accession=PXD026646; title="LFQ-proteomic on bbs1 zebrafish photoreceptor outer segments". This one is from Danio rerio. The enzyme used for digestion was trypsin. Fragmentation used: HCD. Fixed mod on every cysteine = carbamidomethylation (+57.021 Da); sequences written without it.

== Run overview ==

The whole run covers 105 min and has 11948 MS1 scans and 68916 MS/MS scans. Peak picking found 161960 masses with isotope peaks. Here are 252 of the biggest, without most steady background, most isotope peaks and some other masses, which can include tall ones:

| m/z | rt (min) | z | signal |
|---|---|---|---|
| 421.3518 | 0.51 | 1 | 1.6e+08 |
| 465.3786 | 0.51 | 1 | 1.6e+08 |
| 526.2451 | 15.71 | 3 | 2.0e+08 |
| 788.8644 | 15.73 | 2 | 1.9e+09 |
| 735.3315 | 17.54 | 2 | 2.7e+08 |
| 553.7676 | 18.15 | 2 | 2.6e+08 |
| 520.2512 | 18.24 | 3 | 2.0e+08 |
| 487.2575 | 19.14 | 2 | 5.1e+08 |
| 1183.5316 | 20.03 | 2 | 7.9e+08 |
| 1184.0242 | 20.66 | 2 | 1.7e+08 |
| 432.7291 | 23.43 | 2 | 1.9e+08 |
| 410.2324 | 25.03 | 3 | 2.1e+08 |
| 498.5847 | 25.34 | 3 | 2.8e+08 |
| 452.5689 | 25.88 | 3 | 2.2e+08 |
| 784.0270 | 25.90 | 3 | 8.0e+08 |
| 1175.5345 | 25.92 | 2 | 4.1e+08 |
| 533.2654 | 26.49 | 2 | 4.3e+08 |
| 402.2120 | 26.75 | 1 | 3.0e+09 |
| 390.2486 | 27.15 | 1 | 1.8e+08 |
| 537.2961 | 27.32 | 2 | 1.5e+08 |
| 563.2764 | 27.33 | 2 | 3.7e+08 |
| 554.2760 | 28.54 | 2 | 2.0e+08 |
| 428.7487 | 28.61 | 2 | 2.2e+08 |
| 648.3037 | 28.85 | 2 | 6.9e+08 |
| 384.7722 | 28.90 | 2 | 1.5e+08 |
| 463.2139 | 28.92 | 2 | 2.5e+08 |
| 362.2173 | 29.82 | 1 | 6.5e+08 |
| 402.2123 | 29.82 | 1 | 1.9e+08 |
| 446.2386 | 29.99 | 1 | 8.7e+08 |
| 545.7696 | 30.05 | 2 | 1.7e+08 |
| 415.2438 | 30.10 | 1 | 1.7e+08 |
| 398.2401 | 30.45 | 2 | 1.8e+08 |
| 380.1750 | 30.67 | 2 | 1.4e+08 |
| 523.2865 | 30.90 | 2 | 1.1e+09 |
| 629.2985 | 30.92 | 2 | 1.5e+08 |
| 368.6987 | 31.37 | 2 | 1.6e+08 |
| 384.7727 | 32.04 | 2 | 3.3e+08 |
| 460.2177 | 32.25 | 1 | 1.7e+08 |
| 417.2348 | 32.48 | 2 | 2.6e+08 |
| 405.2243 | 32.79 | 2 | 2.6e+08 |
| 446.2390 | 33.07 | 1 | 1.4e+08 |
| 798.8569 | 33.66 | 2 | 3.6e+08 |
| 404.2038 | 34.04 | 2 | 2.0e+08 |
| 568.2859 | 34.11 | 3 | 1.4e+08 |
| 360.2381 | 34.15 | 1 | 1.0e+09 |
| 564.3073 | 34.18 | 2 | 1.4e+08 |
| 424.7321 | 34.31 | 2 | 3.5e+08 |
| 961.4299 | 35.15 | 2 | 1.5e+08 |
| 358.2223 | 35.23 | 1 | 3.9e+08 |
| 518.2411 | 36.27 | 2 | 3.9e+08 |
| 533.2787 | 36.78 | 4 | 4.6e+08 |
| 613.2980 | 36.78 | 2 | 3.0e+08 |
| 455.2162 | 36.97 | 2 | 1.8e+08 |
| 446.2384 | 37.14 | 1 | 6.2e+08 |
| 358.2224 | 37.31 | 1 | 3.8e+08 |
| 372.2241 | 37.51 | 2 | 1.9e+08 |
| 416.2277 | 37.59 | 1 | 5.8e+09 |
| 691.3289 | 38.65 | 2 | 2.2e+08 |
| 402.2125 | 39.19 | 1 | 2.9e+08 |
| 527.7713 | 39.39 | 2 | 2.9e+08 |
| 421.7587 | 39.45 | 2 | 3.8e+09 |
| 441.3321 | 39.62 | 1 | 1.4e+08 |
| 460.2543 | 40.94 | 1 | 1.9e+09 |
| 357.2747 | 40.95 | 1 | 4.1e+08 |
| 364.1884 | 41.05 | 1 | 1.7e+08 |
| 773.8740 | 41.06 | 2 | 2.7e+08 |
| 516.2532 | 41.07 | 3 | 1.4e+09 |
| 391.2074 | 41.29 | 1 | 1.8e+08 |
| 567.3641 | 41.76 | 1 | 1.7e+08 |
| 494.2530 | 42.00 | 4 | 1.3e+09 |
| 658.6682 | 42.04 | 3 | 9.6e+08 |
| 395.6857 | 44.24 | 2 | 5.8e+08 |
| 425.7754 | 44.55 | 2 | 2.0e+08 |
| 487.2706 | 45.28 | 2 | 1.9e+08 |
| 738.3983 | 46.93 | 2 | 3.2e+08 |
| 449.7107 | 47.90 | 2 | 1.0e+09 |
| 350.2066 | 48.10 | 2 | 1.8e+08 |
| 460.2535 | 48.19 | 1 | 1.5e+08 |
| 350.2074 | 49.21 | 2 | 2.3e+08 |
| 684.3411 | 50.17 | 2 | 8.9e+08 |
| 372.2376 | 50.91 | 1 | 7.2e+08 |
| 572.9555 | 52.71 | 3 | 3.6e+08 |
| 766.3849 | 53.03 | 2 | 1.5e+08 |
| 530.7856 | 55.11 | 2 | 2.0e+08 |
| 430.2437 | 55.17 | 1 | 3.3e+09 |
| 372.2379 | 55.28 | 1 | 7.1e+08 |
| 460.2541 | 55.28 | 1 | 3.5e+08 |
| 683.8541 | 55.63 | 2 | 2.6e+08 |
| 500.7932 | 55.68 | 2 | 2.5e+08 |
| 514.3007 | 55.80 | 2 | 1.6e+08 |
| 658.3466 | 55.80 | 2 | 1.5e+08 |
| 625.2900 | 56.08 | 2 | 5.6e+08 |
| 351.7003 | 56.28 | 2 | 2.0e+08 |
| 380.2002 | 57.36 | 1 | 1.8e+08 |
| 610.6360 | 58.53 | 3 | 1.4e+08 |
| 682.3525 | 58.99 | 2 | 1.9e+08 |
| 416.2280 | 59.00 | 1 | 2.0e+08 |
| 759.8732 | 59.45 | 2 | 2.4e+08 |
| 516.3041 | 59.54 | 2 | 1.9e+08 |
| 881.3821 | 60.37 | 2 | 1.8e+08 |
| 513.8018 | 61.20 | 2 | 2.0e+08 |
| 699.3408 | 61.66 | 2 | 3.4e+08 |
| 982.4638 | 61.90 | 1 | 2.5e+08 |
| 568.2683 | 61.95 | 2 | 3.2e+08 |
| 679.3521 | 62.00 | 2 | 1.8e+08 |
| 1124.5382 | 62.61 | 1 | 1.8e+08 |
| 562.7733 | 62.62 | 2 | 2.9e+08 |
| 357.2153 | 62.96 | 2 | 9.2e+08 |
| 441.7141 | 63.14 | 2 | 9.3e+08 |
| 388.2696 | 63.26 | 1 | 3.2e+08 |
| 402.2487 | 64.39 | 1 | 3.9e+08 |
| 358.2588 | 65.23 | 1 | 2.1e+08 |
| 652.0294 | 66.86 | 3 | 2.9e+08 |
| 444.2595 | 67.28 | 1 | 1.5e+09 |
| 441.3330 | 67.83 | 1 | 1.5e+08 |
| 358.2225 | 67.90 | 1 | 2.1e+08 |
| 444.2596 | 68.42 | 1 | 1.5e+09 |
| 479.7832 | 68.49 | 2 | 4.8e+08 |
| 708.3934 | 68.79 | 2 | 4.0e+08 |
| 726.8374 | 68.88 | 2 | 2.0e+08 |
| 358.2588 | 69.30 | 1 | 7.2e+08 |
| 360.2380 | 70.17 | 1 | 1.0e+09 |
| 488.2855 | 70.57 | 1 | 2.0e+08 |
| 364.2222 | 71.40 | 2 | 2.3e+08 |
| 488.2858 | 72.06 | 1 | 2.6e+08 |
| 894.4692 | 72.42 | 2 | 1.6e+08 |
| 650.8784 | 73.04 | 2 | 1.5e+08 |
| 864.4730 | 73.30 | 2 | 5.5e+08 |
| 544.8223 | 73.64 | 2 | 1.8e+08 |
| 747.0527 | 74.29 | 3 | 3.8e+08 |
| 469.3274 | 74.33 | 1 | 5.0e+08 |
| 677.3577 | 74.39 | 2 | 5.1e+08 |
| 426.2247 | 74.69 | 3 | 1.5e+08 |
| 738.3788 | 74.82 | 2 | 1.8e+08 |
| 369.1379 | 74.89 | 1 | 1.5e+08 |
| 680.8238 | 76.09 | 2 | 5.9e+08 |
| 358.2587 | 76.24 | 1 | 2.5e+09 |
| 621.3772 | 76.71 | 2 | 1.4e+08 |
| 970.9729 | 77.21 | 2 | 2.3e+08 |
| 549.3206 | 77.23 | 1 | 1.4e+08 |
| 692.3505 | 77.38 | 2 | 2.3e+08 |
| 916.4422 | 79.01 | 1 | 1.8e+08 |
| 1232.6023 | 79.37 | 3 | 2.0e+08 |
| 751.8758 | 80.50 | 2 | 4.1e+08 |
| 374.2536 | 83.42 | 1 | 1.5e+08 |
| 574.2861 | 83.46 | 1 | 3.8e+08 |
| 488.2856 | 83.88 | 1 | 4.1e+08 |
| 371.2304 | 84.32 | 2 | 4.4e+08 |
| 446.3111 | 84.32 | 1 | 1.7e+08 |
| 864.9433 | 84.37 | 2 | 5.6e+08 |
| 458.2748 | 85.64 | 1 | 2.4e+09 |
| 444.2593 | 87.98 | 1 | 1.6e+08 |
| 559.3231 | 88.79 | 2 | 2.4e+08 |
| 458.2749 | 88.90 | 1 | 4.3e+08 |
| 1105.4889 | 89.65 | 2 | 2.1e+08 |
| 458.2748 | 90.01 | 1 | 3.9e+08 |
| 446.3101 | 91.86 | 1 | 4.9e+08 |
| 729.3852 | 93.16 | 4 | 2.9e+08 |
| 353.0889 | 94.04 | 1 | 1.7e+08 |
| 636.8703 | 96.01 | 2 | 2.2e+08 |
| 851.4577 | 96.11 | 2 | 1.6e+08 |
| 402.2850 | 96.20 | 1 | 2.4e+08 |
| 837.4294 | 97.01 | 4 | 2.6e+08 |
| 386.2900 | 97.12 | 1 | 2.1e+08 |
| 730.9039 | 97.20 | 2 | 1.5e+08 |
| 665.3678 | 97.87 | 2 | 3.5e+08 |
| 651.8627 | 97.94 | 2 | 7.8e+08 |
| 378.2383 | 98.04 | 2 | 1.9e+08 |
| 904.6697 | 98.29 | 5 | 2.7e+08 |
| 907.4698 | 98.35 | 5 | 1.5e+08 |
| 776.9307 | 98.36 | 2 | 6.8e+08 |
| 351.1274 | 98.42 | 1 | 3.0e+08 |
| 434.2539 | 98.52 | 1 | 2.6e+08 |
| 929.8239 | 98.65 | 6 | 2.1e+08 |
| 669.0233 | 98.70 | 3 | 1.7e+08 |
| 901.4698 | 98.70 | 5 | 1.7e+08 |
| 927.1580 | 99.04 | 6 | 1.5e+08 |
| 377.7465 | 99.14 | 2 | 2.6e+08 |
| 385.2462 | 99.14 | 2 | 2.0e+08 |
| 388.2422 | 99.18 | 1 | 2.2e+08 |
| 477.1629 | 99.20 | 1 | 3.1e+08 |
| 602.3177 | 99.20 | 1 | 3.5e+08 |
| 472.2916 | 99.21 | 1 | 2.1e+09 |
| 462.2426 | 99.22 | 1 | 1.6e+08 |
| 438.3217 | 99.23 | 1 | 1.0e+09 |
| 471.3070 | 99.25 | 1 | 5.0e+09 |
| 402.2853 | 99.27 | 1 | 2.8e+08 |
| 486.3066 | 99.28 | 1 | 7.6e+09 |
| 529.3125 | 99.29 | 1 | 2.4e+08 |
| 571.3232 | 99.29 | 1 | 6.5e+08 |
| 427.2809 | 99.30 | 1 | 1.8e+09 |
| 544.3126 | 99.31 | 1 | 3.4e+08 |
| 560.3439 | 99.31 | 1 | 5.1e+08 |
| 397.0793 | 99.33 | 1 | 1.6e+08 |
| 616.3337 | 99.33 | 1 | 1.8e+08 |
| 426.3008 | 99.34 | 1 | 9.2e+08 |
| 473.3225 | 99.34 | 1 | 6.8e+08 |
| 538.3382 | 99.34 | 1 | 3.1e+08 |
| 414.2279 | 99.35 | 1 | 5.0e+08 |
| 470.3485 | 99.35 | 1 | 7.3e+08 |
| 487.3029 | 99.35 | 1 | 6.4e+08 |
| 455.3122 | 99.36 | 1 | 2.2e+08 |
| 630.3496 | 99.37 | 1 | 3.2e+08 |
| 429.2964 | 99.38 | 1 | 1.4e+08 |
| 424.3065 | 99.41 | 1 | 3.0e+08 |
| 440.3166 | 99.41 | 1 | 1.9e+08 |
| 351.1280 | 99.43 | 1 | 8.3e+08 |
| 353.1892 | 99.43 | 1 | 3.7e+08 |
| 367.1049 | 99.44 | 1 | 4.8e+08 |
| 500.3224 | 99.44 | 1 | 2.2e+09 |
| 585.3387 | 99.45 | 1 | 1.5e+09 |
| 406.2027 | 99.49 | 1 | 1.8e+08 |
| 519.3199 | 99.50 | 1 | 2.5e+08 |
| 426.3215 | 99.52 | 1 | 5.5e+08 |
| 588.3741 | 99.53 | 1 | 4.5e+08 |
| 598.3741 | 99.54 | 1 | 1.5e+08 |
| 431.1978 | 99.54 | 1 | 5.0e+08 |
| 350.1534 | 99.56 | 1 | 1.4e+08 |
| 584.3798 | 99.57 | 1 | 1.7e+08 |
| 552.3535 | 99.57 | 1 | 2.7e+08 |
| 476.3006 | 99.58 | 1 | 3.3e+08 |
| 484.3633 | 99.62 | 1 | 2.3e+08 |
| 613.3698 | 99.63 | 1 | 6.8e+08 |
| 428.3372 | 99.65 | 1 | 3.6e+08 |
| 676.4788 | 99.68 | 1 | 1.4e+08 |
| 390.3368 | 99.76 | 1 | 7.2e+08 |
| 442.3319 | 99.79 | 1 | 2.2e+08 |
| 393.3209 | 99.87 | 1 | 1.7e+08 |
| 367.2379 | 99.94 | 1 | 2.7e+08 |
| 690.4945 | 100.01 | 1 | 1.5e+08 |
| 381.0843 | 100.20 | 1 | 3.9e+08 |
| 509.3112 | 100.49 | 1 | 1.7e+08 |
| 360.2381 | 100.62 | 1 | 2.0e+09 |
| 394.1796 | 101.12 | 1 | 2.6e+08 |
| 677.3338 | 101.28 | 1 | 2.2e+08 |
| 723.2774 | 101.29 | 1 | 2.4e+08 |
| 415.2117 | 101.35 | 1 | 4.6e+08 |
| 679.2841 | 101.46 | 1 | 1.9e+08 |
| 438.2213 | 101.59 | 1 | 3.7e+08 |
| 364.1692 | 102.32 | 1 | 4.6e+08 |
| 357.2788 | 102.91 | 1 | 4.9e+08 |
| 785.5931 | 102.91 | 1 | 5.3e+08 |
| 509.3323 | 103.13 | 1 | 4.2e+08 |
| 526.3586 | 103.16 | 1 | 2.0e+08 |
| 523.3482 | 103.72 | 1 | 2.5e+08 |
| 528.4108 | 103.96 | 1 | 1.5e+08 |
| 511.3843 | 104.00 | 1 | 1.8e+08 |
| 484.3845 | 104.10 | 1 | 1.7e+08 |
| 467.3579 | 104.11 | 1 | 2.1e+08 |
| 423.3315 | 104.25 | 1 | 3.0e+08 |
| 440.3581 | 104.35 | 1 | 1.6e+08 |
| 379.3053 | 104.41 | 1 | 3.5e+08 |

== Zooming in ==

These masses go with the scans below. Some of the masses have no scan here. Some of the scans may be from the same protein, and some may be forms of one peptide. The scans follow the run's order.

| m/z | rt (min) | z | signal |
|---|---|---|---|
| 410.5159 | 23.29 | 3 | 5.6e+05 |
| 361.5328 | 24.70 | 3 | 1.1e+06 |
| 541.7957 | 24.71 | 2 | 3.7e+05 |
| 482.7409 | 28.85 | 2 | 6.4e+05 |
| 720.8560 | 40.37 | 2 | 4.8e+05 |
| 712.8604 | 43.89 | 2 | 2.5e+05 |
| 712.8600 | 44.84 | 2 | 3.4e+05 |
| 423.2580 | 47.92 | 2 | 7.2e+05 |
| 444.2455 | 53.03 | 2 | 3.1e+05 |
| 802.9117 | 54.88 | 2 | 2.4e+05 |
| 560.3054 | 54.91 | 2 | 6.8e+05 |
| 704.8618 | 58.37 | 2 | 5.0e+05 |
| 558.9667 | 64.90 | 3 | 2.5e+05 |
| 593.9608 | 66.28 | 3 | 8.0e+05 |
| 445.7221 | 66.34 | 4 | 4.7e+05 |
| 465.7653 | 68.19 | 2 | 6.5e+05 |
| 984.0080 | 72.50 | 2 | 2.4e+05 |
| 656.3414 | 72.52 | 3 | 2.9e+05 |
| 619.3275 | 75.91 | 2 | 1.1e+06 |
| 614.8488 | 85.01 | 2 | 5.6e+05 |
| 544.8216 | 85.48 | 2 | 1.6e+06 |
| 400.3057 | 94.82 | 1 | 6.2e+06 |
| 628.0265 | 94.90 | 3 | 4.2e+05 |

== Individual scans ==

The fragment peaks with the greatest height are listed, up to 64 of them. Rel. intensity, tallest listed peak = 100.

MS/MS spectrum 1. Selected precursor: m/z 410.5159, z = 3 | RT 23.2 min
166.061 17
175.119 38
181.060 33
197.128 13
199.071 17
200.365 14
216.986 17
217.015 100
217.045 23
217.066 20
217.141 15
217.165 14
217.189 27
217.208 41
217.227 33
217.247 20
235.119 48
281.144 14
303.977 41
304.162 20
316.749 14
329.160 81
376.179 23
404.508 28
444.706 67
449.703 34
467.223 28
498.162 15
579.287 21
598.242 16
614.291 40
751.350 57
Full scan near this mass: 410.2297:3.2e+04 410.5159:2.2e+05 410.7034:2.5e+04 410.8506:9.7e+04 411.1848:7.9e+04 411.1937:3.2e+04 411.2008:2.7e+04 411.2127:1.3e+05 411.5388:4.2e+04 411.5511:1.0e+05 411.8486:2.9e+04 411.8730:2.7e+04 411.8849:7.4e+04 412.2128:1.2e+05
What each peak is: 175.119: y1, 304.162: y2, 329.160: y7³⁺, 376.179: y5²⁺, 404.508: precursor-H2O³⁺, 444.706: y6²⁺, 467.223: y3, 614.291: y4, 751.350: y5
ID: EDPHHFYER, 99%

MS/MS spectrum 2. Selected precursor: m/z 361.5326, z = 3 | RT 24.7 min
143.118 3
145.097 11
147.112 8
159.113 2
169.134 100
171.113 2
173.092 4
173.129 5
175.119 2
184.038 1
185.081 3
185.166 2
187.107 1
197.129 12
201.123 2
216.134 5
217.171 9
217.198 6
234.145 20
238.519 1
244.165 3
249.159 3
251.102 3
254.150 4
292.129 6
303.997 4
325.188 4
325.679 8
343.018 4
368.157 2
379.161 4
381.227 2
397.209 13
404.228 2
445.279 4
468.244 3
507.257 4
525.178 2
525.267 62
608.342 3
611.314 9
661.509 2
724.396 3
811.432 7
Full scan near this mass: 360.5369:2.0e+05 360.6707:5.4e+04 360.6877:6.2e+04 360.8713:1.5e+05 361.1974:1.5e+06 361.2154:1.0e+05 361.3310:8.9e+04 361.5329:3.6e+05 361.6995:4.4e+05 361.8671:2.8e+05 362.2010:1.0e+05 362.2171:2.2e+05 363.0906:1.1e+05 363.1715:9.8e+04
What each peak is: 145.097: a2, 147.112: y1, 173.092: b2, 244.165: y2, 254.150: b3-H2O, 381.227: y3, 397.209: y7-H2O²⁺, 611.314: y5, 724.396: y6, 811.432: y7
ID: TAVSITEHPK, 99%

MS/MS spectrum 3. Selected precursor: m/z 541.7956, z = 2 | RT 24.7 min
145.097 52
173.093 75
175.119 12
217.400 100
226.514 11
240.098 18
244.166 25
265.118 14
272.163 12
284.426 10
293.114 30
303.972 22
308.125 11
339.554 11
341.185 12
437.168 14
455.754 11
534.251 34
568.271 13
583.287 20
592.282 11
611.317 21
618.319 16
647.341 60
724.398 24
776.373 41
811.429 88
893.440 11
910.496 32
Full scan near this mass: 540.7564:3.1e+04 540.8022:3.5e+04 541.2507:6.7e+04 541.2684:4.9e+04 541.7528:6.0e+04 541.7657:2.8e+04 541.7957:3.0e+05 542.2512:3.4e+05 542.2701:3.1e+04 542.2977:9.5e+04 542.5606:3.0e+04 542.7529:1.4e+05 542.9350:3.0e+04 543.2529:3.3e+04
The same neutral mass as scan 2, at another charge and at about the same time. Shared peaks include scan 2's b2, y2, y5, y6 and y7.
What each peak is: 145.097: a2, 173.093: b2, 244.166: y2, 272.163: b3, 341.185: b4-H2O, 455.754: y8²⁺, 611.317: y5, 724.398: y6, 811.429: y7, 910.496: y8
ID: TAVSITEHPK, 99%
Further peaks fit a co-eluting peptide: SGYEISQDGK, 2+, precursor 542.25. Ions: 308.125: b3, 437.168: b4, 534.251: y5, 647.341: y6

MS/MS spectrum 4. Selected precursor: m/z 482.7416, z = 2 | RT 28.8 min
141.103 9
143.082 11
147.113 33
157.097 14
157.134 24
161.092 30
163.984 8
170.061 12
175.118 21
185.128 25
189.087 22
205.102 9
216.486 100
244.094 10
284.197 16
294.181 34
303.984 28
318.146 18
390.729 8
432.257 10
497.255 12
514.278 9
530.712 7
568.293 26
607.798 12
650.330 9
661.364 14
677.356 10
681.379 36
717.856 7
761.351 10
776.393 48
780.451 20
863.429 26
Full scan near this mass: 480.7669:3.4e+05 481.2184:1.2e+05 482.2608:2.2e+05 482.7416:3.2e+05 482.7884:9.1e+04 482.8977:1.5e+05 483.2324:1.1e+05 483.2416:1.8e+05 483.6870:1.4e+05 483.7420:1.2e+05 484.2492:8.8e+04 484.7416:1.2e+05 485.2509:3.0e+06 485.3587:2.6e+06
What each peak is: 147.113: y1, 161.092: a2, 189.087: b2, 432.257: y3, 661.364: y5, 776.393: y6, 863.429: y7
ID: TSDQTWVK, 85%; anything else, 15%
Further peaks fit a co-eluting peptide: ALVLAQGHR, 2+, precursor 482.79. Ions: 175.118: y1, 185.128: b2, 284.197: b3, 497.255: y4, 568.293: y5, 681.379: y6, 780.451: y7

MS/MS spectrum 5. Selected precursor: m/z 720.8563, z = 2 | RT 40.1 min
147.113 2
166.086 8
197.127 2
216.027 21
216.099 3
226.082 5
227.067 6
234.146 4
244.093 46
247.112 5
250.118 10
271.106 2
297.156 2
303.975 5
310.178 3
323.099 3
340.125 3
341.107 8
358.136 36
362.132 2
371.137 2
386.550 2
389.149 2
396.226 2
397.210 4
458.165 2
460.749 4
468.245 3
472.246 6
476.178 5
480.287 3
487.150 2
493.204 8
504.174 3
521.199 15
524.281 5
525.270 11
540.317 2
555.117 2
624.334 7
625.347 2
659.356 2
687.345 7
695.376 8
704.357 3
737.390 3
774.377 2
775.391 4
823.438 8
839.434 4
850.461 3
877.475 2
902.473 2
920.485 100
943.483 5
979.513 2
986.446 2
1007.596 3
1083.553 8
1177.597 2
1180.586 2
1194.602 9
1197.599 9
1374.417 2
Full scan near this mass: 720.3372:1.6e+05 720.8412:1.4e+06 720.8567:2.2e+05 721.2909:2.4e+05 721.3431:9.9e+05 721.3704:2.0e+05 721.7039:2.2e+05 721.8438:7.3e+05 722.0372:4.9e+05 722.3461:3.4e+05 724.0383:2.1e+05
What each peak is: 147.113: y1, 247.112: b2, 310.178: y2, 480.287: y4, 737.390: y6, 850.461: y7, 979.513: y8, 1194.602: y10
ID: VM[+15.9949]SQEIQEAVYK, 90%

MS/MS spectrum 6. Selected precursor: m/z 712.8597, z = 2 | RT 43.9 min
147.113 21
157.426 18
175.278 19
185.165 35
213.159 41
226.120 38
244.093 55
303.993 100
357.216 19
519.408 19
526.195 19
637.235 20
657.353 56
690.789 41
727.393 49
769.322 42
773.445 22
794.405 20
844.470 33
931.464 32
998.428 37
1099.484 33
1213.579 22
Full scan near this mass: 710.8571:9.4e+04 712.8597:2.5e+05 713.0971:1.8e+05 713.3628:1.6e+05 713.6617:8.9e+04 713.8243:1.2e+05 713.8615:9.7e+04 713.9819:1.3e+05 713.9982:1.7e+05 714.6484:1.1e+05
What each peak is: 147.113: y1, 185.165: a2, 213.159: b2, 769.322: y7, 998.428: y9, 1099.484: y10
ID: VLLTTQGTDM[+15.9949]MAK, 50%; VLLTTQGTDMM[+15.9949]AK, 40%
Positional isomers that this scan does not fully resolve.

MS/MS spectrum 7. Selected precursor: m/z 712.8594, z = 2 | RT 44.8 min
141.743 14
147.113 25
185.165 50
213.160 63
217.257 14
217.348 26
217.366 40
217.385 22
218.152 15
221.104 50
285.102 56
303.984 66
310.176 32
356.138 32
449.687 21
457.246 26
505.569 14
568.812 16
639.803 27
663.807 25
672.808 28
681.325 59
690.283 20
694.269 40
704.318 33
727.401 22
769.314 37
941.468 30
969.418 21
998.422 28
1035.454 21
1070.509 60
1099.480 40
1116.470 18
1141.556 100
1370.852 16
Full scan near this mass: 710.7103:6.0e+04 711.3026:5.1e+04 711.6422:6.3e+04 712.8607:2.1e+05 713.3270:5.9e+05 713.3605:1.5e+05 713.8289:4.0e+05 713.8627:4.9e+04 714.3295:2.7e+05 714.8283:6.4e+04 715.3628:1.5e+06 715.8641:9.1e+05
What each peak is: 147.113: y1, 185.165: a2, 213.160: b2, 218.152: y2, 769.314: y7, 998.422: y9, 1099.480: y10
ID: VLLTTQGTDM[+15.9949]MAK, 50%; VLLTTQGTDMM[+15.9949]AK, 50%
Positional isomers that this scan does not fully resolve.
Further peaks fit a co-eluting peptide: M[+15.9949]HAEEGLNAFYK, 2+, precursor 713.33. Ions: 285.102: b2, 310.176: y2, 356.138: b3, 457.246: y3, 941.468: y8, 1070.509: y9, 1141.556: y10

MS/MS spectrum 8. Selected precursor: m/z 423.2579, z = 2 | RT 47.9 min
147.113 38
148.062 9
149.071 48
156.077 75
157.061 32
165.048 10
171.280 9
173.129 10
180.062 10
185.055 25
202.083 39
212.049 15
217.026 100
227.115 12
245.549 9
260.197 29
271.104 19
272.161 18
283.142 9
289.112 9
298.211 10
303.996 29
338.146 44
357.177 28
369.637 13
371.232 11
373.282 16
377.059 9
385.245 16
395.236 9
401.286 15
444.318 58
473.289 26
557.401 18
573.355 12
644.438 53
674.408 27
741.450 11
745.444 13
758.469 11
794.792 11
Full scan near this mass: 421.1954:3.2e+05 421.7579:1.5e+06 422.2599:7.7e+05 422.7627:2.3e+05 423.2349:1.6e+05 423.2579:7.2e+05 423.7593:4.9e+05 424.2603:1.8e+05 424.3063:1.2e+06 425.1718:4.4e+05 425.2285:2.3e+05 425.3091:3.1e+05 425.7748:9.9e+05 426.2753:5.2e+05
What each peak is: 147.113: y1, 185.055: b2-NH3, 202.083: b2, 260.197: y2, 271.104: b3-H2O, 272.161: int(SLA), 289.112: b3, 298.211: int(LAL), 371.232: y7-NH3²⁺, 373.282: y3, 385.245: int(SLAL), 444.318: y4, 557.401: y5, 644.438: y6, 741.450: y7-NH3, 758.469: y7
ID: SNSLALIK, 99%

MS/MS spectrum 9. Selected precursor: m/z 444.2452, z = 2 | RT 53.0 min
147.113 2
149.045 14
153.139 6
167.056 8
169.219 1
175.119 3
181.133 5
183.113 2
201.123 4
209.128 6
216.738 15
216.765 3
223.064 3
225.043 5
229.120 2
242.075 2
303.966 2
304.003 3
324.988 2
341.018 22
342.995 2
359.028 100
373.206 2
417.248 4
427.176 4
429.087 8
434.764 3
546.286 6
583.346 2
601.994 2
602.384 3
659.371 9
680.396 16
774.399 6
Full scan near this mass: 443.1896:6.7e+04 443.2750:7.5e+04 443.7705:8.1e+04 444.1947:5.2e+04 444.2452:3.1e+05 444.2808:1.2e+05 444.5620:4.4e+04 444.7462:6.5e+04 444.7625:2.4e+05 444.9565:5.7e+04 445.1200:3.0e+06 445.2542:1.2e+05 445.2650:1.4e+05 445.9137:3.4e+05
What each peak is: 175.119: y1, 201.123: a2, 229.120: b2, 417.248: y3, 546.286: y4, 659.371: y5, 774.399: y6
ID: LDIEIER, 90%

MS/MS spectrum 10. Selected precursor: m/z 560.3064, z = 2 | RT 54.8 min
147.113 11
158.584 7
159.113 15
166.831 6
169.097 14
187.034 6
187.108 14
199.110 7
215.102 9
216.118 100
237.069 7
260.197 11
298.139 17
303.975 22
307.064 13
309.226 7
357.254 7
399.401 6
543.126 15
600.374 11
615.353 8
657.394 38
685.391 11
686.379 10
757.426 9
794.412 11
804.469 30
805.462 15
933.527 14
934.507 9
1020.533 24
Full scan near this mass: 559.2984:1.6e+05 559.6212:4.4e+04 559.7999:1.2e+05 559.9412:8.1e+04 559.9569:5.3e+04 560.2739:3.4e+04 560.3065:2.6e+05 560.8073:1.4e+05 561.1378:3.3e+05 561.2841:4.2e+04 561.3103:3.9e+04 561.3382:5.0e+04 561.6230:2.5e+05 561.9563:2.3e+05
What each peak is: 147.113: y1, 159.113: a2, 169.097: b2-H2O, 187.108: b2, 260.197: y2, 298.139: b3-H2O, 600.374: y6, 657.394: y7, 804.469: y8, 1020.533: y10
ID: VSEFGGPSVLK, 99%

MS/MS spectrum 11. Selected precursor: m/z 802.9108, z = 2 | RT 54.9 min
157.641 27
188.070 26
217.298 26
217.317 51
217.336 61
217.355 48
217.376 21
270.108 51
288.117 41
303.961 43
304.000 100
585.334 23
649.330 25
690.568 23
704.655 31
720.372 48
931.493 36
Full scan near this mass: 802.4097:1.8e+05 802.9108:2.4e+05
What each peak is: 270.108: b3-H2O, 288.117: b3, 585.334: y5-CH4SO, 649.330: y5, 720.372: y6
ID: DTAIQQQVANLQM[+15.9949]K isolated at M+1, 60%; anything else, 40%

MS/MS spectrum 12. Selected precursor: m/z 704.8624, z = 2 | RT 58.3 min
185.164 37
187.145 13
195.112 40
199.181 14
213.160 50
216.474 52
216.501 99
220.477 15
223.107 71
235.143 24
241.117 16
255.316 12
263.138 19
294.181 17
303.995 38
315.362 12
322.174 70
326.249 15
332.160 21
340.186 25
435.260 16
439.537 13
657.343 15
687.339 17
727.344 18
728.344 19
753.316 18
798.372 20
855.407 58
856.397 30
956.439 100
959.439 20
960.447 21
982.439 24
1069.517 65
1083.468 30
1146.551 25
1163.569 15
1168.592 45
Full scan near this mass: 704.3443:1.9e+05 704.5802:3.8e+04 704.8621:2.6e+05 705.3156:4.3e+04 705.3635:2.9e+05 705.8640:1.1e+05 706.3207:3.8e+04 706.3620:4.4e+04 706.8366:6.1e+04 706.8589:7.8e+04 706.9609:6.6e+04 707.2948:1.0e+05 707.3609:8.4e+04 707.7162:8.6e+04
What each peak is: 185.164: a2, 213.160: b2, 326.249: b3, 332.160: y3-NH3, 753.316: y7, 982.439: y9, 1083.468: y10
ID: VLLTTQGTDMMAK, 90%

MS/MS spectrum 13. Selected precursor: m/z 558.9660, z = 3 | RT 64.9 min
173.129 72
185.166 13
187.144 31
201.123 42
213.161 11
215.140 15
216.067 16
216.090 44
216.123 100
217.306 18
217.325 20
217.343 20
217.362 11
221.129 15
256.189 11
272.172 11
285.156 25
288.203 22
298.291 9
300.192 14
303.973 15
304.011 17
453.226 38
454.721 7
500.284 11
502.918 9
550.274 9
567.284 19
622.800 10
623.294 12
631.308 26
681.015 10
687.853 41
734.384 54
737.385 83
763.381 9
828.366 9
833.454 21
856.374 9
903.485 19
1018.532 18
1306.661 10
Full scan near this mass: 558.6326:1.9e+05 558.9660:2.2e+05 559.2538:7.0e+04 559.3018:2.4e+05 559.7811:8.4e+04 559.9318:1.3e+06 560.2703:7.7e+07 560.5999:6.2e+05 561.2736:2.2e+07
What each peak is: 173.129: a2, 201.123: b2, 300.192: b3, 453.226: y8²⁺, 567.284: y10²⁺, 622.800: y11-NH3²⁺, 631.308: y11²⁺, 687.853: y12²⁺, 737.385: y13²⁺
ID: TVVLQIDGLDDSSRR isolated at M+1, 90%

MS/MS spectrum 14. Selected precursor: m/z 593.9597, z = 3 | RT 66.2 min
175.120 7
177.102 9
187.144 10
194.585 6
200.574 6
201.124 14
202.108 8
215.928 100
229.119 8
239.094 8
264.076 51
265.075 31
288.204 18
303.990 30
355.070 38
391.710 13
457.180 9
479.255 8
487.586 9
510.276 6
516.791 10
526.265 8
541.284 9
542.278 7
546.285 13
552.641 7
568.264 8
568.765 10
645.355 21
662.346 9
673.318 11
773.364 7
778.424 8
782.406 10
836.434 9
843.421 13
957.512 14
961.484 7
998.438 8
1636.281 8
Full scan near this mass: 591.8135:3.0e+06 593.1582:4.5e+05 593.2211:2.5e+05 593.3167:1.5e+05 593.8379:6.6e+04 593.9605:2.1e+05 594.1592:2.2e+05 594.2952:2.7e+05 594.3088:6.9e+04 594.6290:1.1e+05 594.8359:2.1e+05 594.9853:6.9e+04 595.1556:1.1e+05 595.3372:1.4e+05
What each peak is: 175.120: y1, 177.102: a2, 288.204: y2, 391.710: y6²⁺, 457.180: b4, 487.586: y12³⁺, 541.284: y9²⁺, 546.285: y4, 568.264: b10²⁺, 568.765: b10²⁺ iso1, 645.355: y5, 662.346: y11²⁺, 673.318: b12-H2O²⁺, 782.406: y6
ID: GFDHLEGLEHVEEIR, 99%

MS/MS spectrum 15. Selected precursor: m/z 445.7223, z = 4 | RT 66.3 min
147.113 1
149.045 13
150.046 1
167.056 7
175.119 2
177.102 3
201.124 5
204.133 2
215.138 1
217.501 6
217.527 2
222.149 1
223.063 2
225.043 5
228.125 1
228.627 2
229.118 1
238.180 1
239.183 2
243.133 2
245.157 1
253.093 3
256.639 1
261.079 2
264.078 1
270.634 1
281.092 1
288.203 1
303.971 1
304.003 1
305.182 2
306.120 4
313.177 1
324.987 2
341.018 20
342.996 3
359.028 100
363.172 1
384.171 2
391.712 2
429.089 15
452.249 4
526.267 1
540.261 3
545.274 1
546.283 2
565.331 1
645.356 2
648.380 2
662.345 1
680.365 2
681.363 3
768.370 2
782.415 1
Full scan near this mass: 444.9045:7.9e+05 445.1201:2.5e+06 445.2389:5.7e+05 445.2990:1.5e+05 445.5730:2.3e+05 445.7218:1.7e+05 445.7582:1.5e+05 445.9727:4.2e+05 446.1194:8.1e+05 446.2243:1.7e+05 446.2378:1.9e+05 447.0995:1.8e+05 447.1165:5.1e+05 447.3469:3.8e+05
Same neutral mass as scan 14, at another charge and at about the same time. The peaks in common include scan 14's y1, y2, y4, y5, y6, y6²⁺ and y11²⁺.
What each peak is: 175.119: y1, 177.102: a2, 288.203: y2, 391.712: y6²⁺, 546.283: y4, 645.356: y5, 662.345: y11²⁺, 782.415: y6
ID: GFDHLEGLEHVEEIR, 90%

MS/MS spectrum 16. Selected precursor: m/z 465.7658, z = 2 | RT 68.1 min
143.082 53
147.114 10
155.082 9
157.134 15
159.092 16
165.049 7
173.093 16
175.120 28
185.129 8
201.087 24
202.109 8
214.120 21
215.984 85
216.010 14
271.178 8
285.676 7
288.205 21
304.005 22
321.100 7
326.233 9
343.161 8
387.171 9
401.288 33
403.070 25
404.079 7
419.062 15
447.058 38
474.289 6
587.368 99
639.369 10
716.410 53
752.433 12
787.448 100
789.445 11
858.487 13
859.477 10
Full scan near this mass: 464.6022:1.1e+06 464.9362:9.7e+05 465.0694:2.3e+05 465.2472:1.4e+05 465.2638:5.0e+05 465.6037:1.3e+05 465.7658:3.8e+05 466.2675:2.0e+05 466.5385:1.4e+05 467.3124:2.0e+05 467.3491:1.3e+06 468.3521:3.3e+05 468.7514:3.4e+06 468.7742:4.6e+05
What each peak is: 143.082: b2, 159.092: Imm-W, 173.093: int(AE-CO), 175.120: y1, 201.087: int(AE), 214.120: b3, 271.178: y2-NH3, 285.676: y4-NH3²⁺, 288.205: y2, 343.161: b4, 401.288: y3, 587.368: y4, 716.410: y5, 787.448: y6, 858.487: y7
ID: AAAEWLLR isolated at M+1, 99%

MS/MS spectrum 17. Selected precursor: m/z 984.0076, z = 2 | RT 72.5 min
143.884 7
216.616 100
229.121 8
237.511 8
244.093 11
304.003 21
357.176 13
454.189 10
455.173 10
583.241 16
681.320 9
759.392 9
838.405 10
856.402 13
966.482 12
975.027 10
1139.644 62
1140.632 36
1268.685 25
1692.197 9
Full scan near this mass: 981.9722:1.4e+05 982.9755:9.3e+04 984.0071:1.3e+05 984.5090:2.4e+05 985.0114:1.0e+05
What each peak is: 229.121: int(DL), 244.093: b2, 357.176: b3, 454.189: b4-H2O, 455.173: b4-NH3, 583.241: b5-NH3, 681.320: b6-H2O, 759.392: y7, 1139.644: y11, 1268.685: y12
ID: QDLDQVEPAVIEAQNAVK, 90%

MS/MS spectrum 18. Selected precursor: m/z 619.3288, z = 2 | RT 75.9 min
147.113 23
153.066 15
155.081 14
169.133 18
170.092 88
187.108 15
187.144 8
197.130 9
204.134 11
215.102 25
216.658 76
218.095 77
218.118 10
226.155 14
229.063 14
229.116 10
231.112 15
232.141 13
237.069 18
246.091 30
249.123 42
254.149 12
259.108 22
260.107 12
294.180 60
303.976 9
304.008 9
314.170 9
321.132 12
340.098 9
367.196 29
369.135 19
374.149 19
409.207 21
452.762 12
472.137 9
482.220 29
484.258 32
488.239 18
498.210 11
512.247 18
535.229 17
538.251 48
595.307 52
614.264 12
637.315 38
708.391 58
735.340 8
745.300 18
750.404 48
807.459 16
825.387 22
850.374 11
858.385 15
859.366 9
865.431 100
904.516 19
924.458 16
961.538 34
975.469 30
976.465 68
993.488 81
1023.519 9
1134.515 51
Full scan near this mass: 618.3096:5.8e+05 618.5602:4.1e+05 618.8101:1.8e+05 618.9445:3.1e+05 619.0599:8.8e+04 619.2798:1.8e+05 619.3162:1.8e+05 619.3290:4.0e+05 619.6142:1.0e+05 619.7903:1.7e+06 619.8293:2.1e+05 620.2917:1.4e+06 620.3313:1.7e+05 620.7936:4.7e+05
What each peak is: 147.113: y1, 187.108: y2-NH3, 204.134: y2, 249.123: a2, 254.149: int(GPV), 259.108: b2-H2O, 367.196: y3, 452.762: y8²⁺, 482.220: y4, 512.247: b5-H2O, 595.307: y5, 708.391: y6, 807.459: y7, 904.516: y8, 961.538: y9
ID: EFGPVIIDYGK, 99%

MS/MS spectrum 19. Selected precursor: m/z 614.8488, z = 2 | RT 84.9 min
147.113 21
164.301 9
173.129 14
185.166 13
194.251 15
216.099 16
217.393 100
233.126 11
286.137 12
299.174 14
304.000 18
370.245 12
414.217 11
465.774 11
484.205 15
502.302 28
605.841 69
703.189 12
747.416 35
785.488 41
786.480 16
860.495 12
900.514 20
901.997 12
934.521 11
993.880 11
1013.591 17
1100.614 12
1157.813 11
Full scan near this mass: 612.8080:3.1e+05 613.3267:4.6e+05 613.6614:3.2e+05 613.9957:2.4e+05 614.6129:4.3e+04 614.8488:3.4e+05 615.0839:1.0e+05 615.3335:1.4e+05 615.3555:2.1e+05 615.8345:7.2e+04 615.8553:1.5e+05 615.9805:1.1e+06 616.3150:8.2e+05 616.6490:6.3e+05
What each peak is: 147.113: y1, 216.099: b2, 370.245: y3-H2O, 484.205: b5-NH3, 502.302: y4, 605.841: precursor-H2O²⁺, 785.488: y7, 900.514: y8, 1013.591: y9, 1100.614: y10
ID: QSLDGLLNQLK, 99%

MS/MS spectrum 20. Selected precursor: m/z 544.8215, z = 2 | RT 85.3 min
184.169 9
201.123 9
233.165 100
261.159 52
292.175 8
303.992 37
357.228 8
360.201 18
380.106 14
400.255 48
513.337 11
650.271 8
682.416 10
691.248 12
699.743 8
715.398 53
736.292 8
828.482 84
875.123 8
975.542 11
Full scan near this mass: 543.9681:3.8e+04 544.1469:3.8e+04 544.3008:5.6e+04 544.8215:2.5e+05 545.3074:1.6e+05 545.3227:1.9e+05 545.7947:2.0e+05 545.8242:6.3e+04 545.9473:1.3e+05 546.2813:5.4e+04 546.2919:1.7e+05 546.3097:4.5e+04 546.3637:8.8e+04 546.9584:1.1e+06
What each peak is: 201.123: int(LS), 233.165: a2, 261.159: b2, 400.255: y4, 513.337: y5, 715.398: y7, 828.482: y8, 975.542: y9
ID: LFLSDLPGVK, 99%

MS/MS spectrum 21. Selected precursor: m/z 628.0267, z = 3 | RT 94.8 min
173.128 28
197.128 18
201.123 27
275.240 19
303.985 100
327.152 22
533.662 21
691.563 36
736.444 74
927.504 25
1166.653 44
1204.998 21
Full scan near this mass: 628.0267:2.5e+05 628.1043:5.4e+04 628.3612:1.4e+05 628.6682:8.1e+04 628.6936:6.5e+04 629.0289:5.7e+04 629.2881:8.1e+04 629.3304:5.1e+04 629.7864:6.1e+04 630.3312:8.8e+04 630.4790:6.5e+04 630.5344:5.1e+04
What each peak is: 173.128: a2, 201.123: b2, 736.444: y6, 1166.653: y10
ID: LSLSTTISTELPLTHLR, 60%; anything else, 40%

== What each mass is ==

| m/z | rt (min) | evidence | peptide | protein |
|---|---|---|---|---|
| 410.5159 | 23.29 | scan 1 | EDPHHFYER | dync1h1 |
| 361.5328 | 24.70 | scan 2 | TAVSITEHPK | dync1h1 |
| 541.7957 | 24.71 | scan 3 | TAVSITEHPK | dync1h1 |
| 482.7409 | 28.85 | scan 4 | TSDQTWVK | dync1h1 |
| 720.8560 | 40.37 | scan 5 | VM[+15.9949]SQEIQEAVYK | dync1h1 |
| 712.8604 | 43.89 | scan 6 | VLLTTQGTDM[+15.9949]MAK (site uncertain) | dync1h1 |
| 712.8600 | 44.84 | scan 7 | VLLTTQGTDM[+15.9949]MAK (site uncertain) | dync1h1 |
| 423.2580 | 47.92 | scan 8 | SNSLALIK | dync1h1 |
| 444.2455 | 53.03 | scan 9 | LDIEIER | dync1h1 |
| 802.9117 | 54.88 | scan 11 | DTAIQQQVANLQM[+15.9949]K isolated at M+1 (uncertain) | dync1h1, if the peptide is right |
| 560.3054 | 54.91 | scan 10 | VSEFGGPSVLK | cryz |
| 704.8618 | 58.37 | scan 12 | VLLTTQGTDMMAK | dync1h1 |
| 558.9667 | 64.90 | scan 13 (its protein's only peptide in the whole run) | TVVLQIDGLDDSSRR isolated at M+1 | armc1 (rests on one peptide) |
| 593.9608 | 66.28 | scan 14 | GFDHLEGLEHVEEIR | dmac2l |
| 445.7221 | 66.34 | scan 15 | GFDHLEGLEHVEEIR | dmac2l |
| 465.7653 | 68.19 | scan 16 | AAAEWLLR isolated at M+1 | dmac2l |
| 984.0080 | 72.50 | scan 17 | QDLDQVEPAVIEAQNAVK | dync1h1 |
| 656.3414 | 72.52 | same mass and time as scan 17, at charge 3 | QDLDQVEPAVIEAQNAVK | dync1h1 |
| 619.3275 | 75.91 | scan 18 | EFGPVIIDYGK | dync1h1 |
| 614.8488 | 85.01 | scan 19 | QSLDGLLNQLK | dync1h1 |
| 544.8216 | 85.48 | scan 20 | LFLSDLPGVK | dmac2l |
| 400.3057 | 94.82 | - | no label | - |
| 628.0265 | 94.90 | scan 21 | LSLSTTISTELPLTHLR (uncertain) | dync1h1, if the peptide is right |

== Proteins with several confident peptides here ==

- Scans 1, 2, 3, 4, 5, 6, 7, 8, 9, 12, 17, 18 and 19: 10 peptides of Cytoplasmic dynein 1 heavy chain 1 isoform X1 (dync1h1, A0AC58HM74). These scans cover residues 112-119, 902-908, 1100-1110, 1360-1370, 1687-1696, 2693-2700, 3253-3264, 3278-3295, 4328-4340 and 4626-4634 of its 4642 residues. Scans 11 and 21 may belong here too.
- Scans 14, 15, 16 and 20: 3 peptides of ATP synthase subunit s, mitochondrial (dmac2l, Q7ZV27). These scans cover residues 49-56, 100-114 and 167-176 of its 199 residues.